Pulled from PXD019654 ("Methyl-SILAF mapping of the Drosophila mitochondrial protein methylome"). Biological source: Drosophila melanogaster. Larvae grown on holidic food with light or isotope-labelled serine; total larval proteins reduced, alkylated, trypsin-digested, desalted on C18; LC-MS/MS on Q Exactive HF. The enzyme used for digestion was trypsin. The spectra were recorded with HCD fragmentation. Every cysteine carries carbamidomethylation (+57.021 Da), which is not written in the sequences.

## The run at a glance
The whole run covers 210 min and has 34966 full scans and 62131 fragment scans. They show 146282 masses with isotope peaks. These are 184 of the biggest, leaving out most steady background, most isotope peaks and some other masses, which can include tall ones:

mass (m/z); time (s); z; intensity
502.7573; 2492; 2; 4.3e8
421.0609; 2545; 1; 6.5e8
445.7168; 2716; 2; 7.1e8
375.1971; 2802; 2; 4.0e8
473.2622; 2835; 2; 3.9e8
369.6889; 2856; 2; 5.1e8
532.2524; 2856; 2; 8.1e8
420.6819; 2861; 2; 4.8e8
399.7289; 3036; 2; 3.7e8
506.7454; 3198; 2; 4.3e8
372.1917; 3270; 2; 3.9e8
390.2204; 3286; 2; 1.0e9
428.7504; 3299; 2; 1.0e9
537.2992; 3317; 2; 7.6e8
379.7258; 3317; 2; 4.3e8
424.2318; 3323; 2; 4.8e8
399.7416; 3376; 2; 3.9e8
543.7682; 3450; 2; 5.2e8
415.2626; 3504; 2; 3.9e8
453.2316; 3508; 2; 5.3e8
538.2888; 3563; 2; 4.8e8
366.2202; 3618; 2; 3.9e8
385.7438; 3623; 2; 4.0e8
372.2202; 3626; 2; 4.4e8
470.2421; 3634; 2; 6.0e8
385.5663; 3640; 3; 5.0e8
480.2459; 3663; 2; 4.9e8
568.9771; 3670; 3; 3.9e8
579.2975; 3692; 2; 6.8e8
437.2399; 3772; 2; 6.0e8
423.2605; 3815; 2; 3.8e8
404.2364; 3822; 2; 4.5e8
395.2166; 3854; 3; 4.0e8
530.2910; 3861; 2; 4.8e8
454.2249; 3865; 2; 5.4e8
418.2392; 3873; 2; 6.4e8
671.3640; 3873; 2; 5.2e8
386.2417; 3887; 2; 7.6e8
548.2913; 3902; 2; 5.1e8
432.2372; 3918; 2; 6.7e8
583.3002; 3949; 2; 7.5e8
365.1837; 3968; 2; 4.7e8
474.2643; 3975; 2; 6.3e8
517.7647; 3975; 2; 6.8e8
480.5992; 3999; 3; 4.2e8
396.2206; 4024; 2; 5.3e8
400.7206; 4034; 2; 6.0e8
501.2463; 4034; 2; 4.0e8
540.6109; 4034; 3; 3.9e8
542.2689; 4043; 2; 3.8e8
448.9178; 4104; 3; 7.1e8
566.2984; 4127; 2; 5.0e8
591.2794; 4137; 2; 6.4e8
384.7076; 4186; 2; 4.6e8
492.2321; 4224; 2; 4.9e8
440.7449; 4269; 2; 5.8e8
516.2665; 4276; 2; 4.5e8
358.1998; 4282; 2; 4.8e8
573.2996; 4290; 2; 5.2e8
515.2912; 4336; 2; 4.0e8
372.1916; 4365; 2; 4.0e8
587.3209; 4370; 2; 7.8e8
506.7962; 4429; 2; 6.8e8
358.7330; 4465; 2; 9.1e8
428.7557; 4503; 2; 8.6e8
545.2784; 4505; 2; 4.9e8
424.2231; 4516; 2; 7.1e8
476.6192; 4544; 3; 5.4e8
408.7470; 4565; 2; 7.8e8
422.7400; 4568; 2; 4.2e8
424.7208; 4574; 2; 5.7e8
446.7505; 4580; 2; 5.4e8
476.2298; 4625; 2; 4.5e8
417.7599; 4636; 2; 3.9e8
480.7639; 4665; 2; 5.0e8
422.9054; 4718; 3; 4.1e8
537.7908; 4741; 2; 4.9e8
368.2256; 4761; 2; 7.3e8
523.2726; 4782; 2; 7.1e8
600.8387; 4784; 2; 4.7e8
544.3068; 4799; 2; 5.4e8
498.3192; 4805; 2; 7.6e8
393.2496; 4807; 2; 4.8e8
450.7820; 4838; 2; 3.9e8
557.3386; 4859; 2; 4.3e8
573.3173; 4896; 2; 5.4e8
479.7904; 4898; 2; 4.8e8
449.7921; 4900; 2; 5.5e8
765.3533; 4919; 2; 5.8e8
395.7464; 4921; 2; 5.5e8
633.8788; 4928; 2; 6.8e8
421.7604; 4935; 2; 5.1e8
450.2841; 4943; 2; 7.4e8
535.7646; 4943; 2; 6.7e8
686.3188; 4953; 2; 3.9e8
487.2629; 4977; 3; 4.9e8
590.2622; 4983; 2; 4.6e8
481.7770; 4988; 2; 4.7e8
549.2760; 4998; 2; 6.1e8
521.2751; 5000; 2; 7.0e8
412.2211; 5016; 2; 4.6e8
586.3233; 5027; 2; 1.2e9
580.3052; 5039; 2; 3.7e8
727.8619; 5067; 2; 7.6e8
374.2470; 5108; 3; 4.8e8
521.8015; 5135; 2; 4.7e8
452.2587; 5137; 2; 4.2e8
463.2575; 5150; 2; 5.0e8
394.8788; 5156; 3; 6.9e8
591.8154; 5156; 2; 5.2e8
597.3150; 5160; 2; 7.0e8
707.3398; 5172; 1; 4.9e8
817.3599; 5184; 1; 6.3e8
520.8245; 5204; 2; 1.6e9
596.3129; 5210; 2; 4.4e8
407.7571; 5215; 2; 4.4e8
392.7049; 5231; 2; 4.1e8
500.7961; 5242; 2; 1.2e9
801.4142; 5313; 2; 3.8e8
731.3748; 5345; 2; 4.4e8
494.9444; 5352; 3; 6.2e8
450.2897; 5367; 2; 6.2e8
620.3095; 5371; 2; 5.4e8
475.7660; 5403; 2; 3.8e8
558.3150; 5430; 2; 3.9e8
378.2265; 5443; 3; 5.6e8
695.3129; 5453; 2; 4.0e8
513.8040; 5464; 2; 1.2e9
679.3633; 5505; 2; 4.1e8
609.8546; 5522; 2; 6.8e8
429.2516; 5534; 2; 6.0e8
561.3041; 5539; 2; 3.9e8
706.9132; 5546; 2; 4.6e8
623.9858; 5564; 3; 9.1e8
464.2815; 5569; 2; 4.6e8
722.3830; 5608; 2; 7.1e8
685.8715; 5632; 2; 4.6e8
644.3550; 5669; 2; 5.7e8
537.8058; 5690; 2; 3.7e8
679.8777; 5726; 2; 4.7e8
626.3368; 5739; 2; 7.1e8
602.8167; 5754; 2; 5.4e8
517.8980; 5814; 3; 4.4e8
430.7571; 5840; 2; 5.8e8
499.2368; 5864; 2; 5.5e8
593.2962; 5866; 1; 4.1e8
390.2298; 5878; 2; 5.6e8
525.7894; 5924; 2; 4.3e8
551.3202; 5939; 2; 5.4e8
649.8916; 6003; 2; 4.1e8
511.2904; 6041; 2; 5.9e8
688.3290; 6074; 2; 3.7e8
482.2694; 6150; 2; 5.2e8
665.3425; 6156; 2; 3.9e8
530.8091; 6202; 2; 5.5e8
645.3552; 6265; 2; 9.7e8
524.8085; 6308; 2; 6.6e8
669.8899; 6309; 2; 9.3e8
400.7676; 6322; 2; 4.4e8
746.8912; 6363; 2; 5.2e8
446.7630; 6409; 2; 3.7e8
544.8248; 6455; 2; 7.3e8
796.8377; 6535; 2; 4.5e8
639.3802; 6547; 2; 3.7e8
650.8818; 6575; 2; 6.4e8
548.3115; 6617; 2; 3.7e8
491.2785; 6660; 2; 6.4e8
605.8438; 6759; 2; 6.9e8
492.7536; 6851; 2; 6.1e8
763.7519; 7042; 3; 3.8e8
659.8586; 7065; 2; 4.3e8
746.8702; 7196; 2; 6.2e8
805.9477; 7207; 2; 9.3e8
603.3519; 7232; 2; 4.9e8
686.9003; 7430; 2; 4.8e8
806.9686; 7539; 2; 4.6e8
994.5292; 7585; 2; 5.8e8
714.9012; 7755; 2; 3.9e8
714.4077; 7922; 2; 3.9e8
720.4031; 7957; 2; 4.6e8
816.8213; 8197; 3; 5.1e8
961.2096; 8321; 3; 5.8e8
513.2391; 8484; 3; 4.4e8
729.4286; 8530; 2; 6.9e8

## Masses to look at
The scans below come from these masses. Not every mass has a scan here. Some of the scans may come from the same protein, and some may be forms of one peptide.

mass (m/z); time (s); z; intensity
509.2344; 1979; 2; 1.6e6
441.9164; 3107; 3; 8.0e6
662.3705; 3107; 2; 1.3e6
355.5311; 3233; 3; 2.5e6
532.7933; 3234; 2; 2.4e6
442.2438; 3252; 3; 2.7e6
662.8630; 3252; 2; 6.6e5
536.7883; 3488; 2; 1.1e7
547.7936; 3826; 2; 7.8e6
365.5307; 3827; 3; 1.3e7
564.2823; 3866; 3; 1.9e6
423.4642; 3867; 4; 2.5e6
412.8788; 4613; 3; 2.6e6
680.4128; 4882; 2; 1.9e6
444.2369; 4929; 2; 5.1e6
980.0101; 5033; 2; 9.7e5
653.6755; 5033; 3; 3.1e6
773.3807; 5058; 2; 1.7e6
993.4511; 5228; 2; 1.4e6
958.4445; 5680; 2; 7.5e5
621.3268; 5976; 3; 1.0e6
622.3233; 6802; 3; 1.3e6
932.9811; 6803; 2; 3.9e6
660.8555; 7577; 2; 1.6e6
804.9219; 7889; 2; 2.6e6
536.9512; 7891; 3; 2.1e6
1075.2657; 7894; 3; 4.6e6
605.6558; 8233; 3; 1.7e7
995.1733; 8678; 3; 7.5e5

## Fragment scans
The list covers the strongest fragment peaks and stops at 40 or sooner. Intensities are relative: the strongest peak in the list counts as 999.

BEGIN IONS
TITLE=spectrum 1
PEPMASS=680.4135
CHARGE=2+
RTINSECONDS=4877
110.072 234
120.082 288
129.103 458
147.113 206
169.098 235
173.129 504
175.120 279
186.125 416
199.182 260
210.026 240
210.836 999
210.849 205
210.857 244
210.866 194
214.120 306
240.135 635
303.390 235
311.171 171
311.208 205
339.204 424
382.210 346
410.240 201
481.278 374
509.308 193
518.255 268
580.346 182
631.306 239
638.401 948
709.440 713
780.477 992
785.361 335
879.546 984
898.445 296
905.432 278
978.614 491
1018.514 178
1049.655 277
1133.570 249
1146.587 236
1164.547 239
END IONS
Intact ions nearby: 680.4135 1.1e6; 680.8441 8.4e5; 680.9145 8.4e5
Peak annotations: 169.098 internal AP | 175.120 y1 | 240.135 b3 | 311.171 b4 | 339.204 internal PAAV | 382.210 b5 | 481.278 b6 | 509.308 internal PAAVVA | 580.346 b7 | 638.401 y6 | 709.440 y7 | 780.477 y8 | 879.546 y9 | 978.614 y10 | 1049.655 y11
Possible identities:
1. AAPAAVVAAPAPVVR - almost certain

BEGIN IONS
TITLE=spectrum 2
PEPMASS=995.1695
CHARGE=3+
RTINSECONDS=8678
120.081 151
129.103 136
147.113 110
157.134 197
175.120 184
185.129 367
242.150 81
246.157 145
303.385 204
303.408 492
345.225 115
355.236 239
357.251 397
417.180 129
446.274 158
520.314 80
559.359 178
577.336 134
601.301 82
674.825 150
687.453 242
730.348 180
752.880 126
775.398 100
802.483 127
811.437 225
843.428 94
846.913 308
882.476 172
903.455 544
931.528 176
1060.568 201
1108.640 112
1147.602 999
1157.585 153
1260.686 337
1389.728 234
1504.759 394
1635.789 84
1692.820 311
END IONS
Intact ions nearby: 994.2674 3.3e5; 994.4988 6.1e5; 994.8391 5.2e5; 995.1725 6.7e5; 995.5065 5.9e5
Peak annotations: 120.081 immonium F | 129.103 y1-H2O | 147.113 y1 | 357.251 y3 | 520.314 y4 | 577.336 y5 | 811.437 y7 | 882.476 y8 | 1108.640 y10
Possible identities:
1. KEPNDEGNITEADFAELLLAYAGYPLK isolated at M+2 - more likely than not
2. KEPN[Deamidated]DEGNITEADFAELLLAYAGYPLK isolated at M+1 - less likely
3. KEPNDEGN[Deamidated]ITEADFAELLLAYAGYPLK isolated at M+1 - less likely

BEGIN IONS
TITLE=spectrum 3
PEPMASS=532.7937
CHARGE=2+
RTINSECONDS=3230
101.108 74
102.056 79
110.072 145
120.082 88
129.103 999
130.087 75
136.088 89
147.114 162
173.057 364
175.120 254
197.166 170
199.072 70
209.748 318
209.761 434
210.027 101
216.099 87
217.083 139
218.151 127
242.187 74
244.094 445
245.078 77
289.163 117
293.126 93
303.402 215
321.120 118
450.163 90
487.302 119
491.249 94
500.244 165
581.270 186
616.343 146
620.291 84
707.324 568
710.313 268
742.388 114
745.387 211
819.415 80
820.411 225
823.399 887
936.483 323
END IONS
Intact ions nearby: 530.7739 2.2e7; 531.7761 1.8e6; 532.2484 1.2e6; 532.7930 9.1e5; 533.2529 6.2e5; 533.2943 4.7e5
Peak annotations: 101.108 a1 | 102.056 immonium E | 175.120 y1 | 242.187 b2 | 289.163 y2 | 581.270 y4 | 710.313 y5 | 823.399 y6 | 936.483 y7
Possible identities:
1. KIIEYENR - almost certain

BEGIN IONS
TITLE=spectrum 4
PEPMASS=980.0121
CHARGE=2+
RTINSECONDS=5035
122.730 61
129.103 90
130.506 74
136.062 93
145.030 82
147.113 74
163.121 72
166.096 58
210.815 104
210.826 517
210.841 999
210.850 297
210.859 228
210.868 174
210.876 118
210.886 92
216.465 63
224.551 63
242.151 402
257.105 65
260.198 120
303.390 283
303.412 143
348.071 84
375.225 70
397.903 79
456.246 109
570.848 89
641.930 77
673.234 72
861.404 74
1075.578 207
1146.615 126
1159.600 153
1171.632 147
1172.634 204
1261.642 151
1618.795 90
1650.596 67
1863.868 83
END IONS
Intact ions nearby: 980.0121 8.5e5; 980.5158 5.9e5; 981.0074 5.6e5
Peak annotations: 129.103 y1-H2O | 147.113 y1 | 242.151 b2 | 260.198 y2 | 375.225 y3 | 456.246 b4 | 1075.578 y10 | 1146.615 y11 | 1261.642 y12 | 1618.795 y15
Possible identities:
1. IQVDLEDAGSKQTAQDLK - almost certain

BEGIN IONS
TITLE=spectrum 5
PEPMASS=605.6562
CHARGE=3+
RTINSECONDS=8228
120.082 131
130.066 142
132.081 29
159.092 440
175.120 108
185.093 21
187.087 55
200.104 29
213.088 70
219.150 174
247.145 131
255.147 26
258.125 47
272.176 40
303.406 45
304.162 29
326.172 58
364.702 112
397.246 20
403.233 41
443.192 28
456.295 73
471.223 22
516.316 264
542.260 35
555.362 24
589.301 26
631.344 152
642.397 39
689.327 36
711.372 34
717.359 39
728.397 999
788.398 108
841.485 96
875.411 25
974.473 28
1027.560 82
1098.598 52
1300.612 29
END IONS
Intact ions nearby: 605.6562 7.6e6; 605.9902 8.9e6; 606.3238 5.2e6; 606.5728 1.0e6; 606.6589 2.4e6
Peak annotations: no ion series assigned
Possible identities: no peptide assigned

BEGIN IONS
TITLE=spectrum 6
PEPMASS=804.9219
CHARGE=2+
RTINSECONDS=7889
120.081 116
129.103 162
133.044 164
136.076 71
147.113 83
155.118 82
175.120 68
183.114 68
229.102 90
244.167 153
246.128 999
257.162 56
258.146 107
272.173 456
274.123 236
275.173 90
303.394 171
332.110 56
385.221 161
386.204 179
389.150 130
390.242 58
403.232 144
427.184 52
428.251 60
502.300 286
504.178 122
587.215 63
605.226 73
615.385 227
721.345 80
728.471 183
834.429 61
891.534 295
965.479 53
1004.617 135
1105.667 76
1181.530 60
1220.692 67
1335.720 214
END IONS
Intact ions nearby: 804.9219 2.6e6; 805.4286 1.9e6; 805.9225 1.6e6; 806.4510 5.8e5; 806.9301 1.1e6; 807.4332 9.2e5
Peak annotations: 129.103 y1-H2O | 133.044 a1 | 136.076 immonium Y | 147.113 y1 | 246.128 a2 | 257.162 y2-H2O | 258.146 y2-NH3 | 274.123 b2 | 275.173 y2 | 332.110 internal DDT | 385.221 y3-H2O | 386.204 y3-NH3 | 389.150 b3 | 390.242 internal LYL | 403.232 y3 | 502.300 y4 | 504.178 b4 | 587.215 b5-H2O | 605.226 b5 | 615.385 y5 | 728.471 y6 | 891.534 y7 | 1004.617 y8 | 1105.667 y9 | 1220.692 y10 | 1335.720 y11
Possible identities:
1. CLDDTLYLLVQQK - almost certain

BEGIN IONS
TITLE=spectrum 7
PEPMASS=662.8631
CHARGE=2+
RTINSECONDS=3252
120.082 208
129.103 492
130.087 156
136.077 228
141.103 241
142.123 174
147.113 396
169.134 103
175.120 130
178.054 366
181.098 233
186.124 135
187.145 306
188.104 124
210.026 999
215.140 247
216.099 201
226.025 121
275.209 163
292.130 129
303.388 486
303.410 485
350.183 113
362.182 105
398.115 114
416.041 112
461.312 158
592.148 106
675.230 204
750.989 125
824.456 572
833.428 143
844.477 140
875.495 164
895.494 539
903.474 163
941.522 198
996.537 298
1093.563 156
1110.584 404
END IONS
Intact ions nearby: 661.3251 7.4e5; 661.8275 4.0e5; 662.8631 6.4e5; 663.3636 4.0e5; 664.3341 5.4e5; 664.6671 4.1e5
Peak annotations: 129.103 y1-H2O | 130.087 y1-NH3 | 136.077 immonium Y | 147.113 y1 | 187.145 a2 | 215.140 b2 | 275.209 y2 | 461.312 y4 | 824.456 y7 | 895.494 y8 | 996.537 y9 | 1093.563 y10-NH3 | 1110.584 y10
Possible identities:
1. LTNTAYAQ[Deamidated]SVKK - highly likely

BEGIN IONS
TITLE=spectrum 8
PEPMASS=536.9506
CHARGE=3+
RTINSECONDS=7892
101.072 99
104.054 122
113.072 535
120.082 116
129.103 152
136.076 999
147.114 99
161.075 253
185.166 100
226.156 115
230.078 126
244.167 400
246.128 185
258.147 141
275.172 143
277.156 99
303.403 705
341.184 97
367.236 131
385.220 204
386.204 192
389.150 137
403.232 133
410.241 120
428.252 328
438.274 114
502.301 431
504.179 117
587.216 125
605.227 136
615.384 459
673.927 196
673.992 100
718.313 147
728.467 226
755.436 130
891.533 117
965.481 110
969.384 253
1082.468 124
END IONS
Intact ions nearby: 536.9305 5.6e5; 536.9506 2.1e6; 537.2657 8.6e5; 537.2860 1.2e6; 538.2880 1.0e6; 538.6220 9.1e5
The same neutral mass as scan 6, at another charge and at about the same time. Shared peaks include that scan's b5, y1, y2, y3, y4, y5, y6 and y7.
Peak annotations: 101.072 immonium Q | 129.103 y1-H2O | 136.076 immonium Y | 147.114 y1 | 246.128 a2 | 258.147 y2-NH3 | 275.172 y2 | 277.156 internal LY | 385.220 y3-H2O | 386.204 y3-NH3 | 389.150 b3 | 403.232 y3 | 502.301 y4 | 504.179 b4 | 587.216 b5-H2O | 605.227 b5 | 615.384 y5 | 718.313 b6 | 728.467 y6 | 891.533 y7
Possible identities:
1. CLDDTLYLLVQQK - almost certain

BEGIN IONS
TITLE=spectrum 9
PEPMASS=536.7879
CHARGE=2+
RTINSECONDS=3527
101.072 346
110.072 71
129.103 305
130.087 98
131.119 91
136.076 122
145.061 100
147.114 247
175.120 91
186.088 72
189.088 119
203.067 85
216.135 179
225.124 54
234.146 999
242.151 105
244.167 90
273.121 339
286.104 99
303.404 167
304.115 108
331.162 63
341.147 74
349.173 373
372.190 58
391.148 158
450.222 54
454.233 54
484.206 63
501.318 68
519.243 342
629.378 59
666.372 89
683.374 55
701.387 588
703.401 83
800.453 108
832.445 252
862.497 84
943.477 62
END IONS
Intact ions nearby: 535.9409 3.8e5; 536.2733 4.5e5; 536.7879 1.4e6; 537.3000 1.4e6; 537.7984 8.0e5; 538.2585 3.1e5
Peak annotations: 101.072 immonium Q | 129.103 y1-H2O | 130.087 y1-NH3 | 145.061 b2 | 147.114 y1 | 273.121 b3 | 341.147 internal PEN | 372.190 b4 | 454.233 internal QVPE | 683.374 y6-H2O | 701.387 y6 | 800.453 y7
Possible identities:
1. SGQVPENLTK - highly likely

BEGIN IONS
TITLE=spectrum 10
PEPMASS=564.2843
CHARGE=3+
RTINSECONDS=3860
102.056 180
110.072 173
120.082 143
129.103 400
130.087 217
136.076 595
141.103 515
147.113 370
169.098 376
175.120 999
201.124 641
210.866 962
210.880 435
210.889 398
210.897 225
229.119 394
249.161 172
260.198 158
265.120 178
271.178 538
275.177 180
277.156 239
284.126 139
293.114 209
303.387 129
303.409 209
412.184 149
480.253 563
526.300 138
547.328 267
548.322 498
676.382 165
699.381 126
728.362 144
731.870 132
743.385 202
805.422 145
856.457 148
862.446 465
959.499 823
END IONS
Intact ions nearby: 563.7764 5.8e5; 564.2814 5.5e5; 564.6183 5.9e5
Peak annotations: 102.056 immonium E | 110.072 immonium H | 129.103 y1-H2O | 130.087 y1-NH3 | 136.076 immonium Y | 147.113 y1 | 201.124 a2 | 229.119 b2 | 260.198 y2 | 526.300 y4 | 728.362 y6 | 731.870 y12^2 | 856.457 y7
Possible identities:
1. VEYENSLKSDHELK - highly likely

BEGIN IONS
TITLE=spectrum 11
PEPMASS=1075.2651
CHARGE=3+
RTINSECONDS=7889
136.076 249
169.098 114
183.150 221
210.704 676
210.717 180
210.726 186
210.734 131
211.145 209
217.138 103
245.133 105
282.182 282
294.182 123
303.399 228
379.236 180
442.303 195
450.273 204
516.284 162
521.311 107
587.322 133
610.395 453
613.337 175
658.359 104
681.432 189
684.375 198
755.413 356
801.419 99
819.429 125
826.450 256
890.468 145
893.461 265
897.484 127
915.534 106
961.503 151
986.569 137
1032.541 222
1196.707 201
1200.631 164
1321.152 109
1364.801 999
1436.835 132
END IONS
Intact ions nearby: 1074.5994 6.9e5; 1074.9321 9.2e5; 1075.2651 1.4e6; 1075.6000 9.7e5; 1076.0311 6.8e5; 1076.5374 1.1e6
Peak annotations: 136.076 immonium Y | 169.098 internal AP | 183.150 internal PL-CO | 211.145 internal PL | 282.182 internal APL | 379.236 internal PAPL | 442.303 y4 | 450.273 internal PAPLA | 516.284 internal PLAYA | 587.322 internal PLAYAA | 610.395 y6 | 613.337 internal PAPLAY | 681.432 y7 | 801.419 b8-H2O | 819.429 b8 | 890.468 b9 | 915.534 y9 | 961.503 b10 | 986.569 y10 | 1032.541 b11 | 1196.707 y12 | 1200.631 b13 | 1364.801 y14
Possible identities:
1. AAPLTTTYAAAPAPLAYAAAPAPLAYAAPAPVVK isolated at M+2 - highly likely

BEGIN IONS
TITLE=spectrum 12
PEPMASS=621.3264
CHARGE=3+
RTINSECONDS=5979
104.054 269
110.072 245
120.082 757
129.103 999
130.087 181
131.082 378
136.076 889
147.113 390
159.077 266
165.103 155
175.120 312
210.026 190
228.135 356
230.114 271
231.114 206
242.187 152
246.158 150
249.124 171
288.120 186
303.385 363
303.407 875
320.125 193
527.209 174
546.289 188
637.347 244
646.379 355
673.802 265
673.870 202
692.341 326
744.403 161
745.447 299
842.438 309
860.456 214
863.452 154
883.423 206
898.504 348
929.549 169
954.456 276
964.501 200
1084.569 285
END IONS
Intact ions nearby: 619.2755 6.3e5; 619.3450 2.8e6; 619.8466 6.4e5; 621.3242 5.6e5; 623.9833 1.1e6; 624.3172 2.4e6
Peak annotations: 129.103 y1-H2O | 130.087 y1-NH3 | 136.076 immonium Y | 147.113 y1 | 527.209 b5 | 646.379 y5 | 745.447 y6 | 883.423 b8 | 954.456 b9
Possible identities:
1. [Gln->pyro-Glu]-QTAQDLKDAYVEELKK - highly likely

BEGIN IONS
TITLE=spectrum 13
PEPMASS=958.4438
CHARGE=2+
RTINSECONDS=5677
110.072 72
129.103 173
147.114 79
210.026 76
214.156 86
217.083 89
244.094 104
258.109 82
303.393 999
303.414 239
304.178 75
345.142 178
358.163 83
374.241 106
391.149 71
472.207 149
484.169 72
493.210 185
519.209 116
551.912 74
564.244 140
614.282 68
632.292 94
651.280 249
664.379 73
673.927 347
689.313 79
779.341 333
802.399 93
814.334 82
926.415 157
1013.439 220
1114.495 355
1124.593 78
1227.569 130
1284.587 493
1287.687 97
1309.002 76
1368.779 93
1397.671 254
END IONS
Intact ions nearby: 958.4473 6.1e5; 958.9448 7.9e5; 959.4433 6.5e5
Peak annotations: 129.103 y1-H2O | 147.114 y1 | 217.083 internal SE | 244.094 b3-H2O | 258.109 internal EQ | 345.142 internal SEQ | 391.149 b4 | 493.210 y4 | 519.209 b5 | 564.244 y5 | 614.282 y12^2 | 632.292 b6 | 651.280 y6 | 689.313 b7 | 779.341 y8 | 802.399 b8 | 926.415 y9 | 1013.439 y10 | 1114.495 y11 | 1227.569 y12 | 1284.587 y13 | 1397.671 y14
Possible identities:
1. SSSEQIGLTSFGASAGCEK - almost certain

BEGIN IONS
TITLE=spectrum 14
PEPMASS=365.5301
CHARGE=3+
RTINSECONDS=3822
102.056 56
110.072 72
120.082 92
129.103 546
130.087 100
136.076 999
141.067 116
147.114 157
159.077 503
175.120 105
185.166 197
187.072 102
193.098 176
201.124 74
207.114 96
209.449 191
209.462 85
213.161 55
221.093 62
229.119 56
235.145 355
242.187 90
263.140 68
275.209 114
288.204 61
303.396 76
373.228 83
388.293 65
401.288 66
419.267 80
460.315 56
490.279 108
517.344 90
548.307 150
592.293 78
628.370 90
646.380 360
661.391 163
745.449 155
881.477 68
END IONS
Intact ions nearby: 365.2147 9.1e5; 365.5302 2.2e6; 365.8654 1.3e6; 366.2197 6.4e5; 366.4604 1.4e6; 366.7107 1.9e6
Relative to scan 12, this peptide measures about 767.39 Da lighter. Recurring here: that scan's y1, y5 and y6. Moved by the same mass: that scan's b9 to 187.072 (b2 here).
Peak annotations: 102.056 immonium E | 129.103 y1-H2O | 130.087 y1-NH3 | 136.076 immonium Y | 147.114 y1 | 159.077 a2 | 187.072 b2 | 201.124 internal VE-CO | 229.119 internal VE | 235.145 internal YV-CO | 242.187 internal LK | 263.140 internal YV | 275.209 y2 | 373.228 y6^2 | 388.293 y3 | 490.279 y8^2 | 628.370 y5-H2O | 646.380 y5 | 745.449 y6
Possible identities:
1. DAYVEELKK - almost certain

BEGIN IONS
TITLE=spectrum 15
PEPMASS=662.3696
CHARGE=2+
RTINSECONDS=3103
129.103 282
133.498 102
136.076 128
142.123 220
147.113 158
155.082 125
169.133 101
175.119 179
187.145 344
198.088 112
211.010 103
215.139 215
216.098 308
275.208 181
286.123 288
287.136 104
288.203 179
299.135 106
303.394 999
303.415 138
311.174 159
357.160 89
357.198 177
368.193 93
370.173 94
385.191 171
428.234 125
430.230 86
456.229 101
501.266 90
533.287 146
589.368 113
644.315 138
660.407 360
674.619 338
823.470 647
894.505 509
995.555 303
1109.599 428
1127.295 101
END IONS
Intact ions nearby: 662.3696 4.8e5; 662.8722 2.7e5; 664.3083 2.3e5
Relative to scan 7, the neutral mass is about 0.99 Da lighter. Shared peaks include scan 7's b2, y1 and y2. Moved by the same mass: that scan's y7 to 823.470, y8 to 894.505, y9 to 995.555, y10 to 1109.599.
Peak annotations: 129.103 y1-H2O | 136.076 immonium Y | 147.113 y1 | 187.145 a2 | 198.088 internal TN-H2O | 215.139 b2 | 216.098 internal TN | 275.208 y2 | 287.136 internal NTA | 311.174 b3-H2O | 430.230 b4 | 501.266 b5 | 589.368 y5 | 660.407 y6 | 823.470 y7 | 894.505 y8 | 995.555 y9 | 1109.599 y10
Possible identities:
1. LTNTAYAQSVKK - almost certain

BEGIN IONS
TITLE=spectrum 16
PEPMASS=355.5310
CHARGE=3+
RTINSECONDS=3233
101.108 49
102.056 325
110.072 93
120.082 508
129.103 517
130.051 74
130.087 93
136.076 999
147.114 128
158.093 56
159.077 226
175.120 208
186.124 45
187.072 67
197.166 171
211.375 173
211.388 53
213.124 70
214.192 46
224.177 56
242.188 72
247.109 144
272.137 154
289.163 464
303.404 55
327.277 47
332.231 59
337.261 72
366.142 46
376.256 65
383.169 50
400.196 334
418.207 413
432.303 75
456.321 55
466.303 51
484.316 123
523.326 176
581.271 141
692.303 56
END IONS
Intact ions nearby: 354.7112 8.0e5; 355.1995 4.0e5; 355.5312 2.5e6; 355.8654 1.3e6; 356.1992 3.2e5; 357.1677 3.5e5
The same neutral mass as scan 3, in a different charge state and at about the same time. The peaks in common include that scan's b2, y1, y2 and y4.
Peak annotations: 101.108 a1 | 102.056 immonium E | 136.076 immonium Y | 158.093 y1-NH3 | 175.120 y1 | 214.192 a2 | 224.177 b2-H2O | 242.188 b2 | 272.137 y2-NH3 | 289.163 y2 | 327.277 a3 | 337.261 b3-H2O | 400.196 y3-H2O | 418.207 y3 | 456.321 a4 | 466.303 b4-H2O | 484.316 b4 | 581.271 y4 | 692.303 y5-H2O
Possible identities:
1. KIIEYENR - almost certain

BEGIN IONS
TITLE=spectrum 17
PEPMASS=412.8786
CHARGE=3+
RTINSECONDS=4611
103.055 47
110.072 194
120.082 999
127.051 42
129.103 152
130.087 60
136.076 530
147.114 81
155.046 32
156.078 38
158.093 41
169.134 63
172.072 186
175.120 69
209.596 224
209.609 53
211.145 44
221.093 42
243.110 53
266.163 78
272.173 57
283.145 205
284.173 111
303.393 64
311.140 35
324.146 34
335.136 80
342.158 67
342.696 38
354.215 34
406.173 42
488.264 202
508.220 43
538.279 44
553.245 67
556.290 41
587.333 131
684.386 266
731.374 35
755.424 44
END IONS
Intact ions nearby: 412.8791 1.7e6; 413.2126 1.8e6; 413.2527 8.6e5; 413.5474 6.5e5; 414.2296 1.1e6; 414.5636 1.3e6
Peak annotations: 110.072 immonium H | 120.082 immonium F | 129.103 y1-H2O | 130.087 y1-NH3 | 136.076 immonium Y | 147.114 y1 | 172.072 internal GN | 221.093 internal YG | 243.110 internal GNA | 266.163 y2-H2O | 283.145 a2 | 284.173 y2 | 311.140 b2 | 335.136 internal YGN | 342.158 internal GFH | 342.696 y6^2 | 406.173 internal YGNA | 488.264 y4 | 538.279 internal PVGFH | 553.245 b5 | 587.333 y5 | 684.386 y6 | 755.424 y7
Possible identities:
1. FYGNAPVGFHK - almost certain

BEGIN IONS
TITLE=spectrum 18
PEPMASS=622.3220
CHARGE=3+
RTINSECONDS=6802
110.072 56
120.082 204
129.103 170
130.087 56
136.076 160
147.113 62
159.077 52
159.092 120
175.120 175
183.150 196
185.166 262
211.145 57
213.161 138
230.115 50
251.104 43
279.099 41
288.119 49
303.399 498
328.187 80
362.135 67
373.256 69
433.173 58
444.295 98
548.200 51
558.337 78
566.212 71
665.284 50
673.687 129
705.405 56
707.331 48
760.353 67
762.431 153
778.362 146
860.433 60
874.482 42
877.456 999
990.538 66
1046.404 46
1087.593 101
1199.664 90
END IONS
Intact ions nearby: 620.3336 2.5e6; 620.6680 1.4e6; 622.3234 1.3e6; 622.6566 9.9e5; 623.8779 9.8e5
Peak annotations: 120.082 immonium F | 136.076 immonium Y | 175.120 y1 | 183.150 internal PI-CO | 185.166 a2 | 211.145 internal PI | 213.161 b2 | 251.104 internal DY-CO | 279.099 internal DY | 288.119 internal TAD | 328.187 b3 | 373.256 y3 | 444.295 y4 | 558.337 y5 | 705.405 y6 | 760.353 b7-H2O | 762.431 y7 | 778.362 b7 | 860.433 y8-NH3 | 877.456 y8 | 990.538 y9 | 1087.593 y10
Possible identities:
1. IVDYTADPIN[Deamidated]GFNAVVR - almost certain

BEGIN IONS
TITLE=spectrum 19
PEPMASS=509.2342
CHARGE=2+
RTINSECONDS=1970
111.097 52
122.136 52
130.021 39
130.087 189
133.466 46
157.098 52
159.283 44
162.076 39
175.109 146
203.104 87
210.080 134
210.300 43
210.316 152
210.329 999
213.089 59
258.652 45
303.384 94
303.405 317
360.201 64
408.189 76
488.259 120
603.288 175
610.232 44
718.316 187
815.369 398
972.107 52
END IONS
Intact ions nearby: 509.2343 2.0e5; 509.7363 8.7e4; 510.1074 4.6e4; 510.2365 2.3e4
Peak annotations: 175.109 a2 | 203.104 b2 | 360.201 y3 | 408.189 y7^2 | 488.259 y4 | 603.288 y5 | 718.316 y6 | 815.369 y7
Possible identities:
1. TTPDDQANR - almost certain

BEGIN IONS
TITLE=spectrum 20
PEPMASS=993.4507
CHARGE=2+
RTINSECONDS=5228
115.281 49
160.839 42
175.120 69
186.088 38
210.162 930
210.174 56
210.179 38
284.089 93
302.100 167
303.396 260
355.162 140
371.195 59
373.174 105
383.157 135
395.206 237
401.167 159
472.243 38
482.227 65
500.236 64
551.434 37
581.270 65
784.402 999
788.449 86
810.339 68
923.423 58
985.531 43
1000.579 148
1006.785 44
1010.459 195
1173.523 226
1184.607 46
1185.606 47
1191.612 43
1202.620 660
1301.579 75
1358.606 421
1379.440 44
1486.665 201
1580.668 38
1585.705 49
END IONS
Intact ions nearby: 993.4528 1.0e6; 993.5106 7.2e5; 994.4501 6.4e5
Peak annotations: 175.120 y1 | 284.089 b3-H2O | 302.100 b3 | 371.195 internal GDVV | 373.174 a4 | 383.157 b4-H2O | 395.206 y3 | 401.167 b4 | 472.243 a5 | 482.227 b5-H2O | 500.236 b5 | 581.270 y5 | 810.339 y7 | 923.423 y8 | 1010.459 y9 | 1173.523 y10 | 1301.579 y11 | 1358.606 y12 | 1486.665 y13
Possible identities:
1. EGDVVQGQYSLNDADGYR - almost certain

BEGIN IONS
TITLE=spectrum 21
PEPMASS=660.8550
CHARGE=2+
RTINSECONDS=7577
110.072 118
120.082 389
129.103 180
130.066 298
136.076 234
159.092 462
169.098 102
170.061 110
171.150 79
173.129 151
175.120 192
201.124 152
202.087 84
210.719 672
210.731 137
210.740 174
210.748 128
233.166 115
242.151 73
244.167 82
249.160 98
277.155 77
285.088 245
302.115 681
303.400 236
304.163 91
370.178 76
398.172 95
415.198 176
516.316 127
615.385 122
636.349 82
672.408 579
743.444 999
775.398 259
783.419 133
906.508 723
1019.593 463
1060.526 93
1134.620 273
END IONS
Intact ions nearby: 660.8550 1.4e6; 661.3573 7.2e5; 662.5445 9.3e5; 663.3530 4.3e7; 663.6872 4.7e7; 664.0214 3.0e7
Peak annotations: 136.076 immonium Y | 159.092 immonium W | 175.120 y1 | 249.160 internal LY-CO | 277.155 internal LY | 302.115 b2 | 304.163 y2 | 415.198 b3 | 516.316 y4 | 615.385 y5 | 672.408 y6 | 743.444 y7 | 906.508 y8 | 1019.593 y9 | 1134.620 y10
Possible identities:
1. WDLYAGVLVER - almost certain

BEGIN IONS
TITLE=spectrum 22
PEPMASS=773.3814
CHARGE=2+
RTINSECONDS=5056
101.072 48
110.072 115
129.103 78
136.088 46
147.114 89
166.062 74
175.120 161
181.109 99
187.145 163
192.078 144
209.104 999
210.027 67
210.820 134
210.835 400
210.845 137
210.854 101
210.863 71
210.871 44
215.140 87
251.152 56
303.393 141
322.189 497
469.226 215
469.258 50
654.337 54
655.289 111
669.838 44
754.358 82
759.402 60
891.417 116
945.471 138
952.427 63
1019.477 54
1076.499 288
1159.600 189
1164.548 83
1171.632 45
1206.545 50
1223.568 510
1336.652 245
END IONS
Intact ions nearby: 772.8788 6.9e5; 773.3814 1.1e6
Peak annotations: no ion series assigned
Possible identities: unidentified

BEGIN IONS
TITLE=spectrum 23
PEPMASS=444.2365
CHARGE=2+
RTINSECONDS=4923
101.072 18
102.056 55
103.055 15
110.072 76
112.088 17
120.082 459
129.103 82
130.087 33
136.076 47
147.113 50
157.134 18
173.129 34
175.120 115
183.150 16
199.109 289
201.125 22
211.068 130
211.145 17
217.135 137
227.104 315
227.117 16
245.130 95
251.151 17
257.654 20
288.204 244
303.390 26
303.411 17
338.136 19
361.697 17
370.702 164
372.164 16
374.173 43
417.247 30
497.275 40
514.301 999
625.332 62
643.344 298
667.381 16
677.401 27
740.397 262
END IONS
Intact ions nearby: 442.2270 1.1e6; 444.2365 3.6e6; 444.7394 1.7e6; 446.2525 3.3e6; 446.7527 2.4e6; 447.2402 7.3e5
Peak annotations: 102.056 immonium E | 112.088 immonium R-NH3 | 120.082 immonium F | 175.120 y1 | 199.109 internal PE-CO | 217.135 a2 | 227.104 internal PE | 227.117 b2-H2O | 245.130 b2 | 257.654 y4^2 | 288.204 y2 | 361.697 y6-H2O^2 | 370.702 y6^2 | 374.173 b3 | 417.247 y3 | 497.275 y4-NH3 | 514.301 y4 | 625.332 y5-H2O | 643.344 y5 | 740.397 y6
Possible identities:
1. FPEPELR - almost certain

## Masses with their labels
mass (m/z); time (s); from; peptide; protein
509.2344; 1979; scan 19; TTPDDQANR; mRpL46
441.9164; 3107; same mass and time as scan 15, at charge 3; LTNTAYAQSVKK; mRpL46
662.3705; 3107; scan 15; LTNTAYAQSVKK; mRpL46
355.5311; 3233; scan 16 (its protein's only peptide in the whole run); KIIEYENR; MICU1 (rests on one peptide)
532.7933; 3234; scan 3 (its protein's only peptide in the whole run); KIIEYENR; MICU1 (rests on one peptide)
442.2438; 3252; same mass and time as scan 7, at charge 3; LTNTAYAQ[Deamidated]SVKK; mRpL46
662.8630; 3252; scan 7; LTNTAYAQ[Deamidated]SVKK; mRpL46
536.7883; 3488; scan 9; SGQVPENLTK; mRpL46
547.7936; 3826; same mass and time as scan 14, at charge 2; DAYVEELKK; mRpL46
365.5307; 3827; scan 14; DAYVEELKK; mRpL46
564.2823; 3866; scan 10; VEYENSLKSDHELK; mRpL46
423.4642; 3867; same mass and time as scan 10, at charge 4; VEYENSLKSDHELK; mRpL46
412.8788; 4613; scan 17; FYGNAPVGFHK; mRpL46
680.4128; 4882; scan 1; AAPAAVVAAPAPVVR; Ccp84Ag
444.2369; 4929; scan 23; FPEPELR; Jon65Aiv
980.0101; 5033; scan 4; IQVDLEDAGSKQTAQDLK; mRpL46
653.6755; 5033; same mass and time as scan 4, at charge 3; IQVDLEDAGSKQTAQDLK; mRpL46
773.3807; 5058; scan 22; no label; -
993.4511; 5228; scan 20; EGDVVQGQYSLNDADGYR; Ccp84Ag
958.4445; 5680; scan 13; SSSEQIGLTSFGASAGCEK; Jon65Aiv
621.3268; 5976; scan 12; [Gln->pyro-Glu]-QTAQDLKDAYVEELKK; mRpL46
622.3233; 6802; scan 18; IVDYTADPIN[Deamidated]GFNAVVR; Ccp84Ag
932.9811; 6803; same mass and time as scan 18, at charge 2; IVDYTADPIN[Deamidated]GFNAVVR; Ccp84Ag
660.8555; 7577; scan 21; WDLYAGVLVER; mRpL46
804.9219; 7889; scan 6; CLDDTLYLLVQQK; mRpL46
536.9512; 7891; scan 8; CLDDTLYLLVQQK; mRpL46
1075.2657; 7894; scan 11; AAPLTTTYAAAPAPLAYAAAPAPLAYAAPAPVVK isolated at M+2; Ccp84Ag
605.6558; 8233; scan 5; no label; -
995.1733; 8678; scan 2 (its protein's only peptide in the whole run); KEPNDEGNITEADFAELLLAYAGYPLK isolated at M+2 (uncertain); MICU1 (rests on one peptide)

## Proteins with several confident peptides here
- Scans 1, 11, 18 and 20: 4 peptides of RE04513p (Ccp84Ag, Q8MRD2). These scans cover residues 79-96, 98-114, 124-138 and 148-181 of its 206 residues.
- Scans 2, 3 and 16: 2 peptides of Calcium uptake protein 1 homolog, mitochondrial (MICU1, A2VEI2). These scans cover residues 162-169 and 364-390 of its 525 residues.
- Scans 4, 6, 7, 8, 9, 10, 12, 14, 15, 17, 19 and 21: 10 peptides of Large ribosomal subunit protein mL46 (mRpL46, Q9W086). These scans cover residues 26-36, 58-71, 87-113, 120-128, 135-147, 187-197, 222-231 and 244-255 of its 258 residues.
- Scans 13 and 23: 2 peptides of RE74144p (Jon65Aiv, Q8SYB5). These scans cover residues 16-22 and 231-249 of its 281 residues.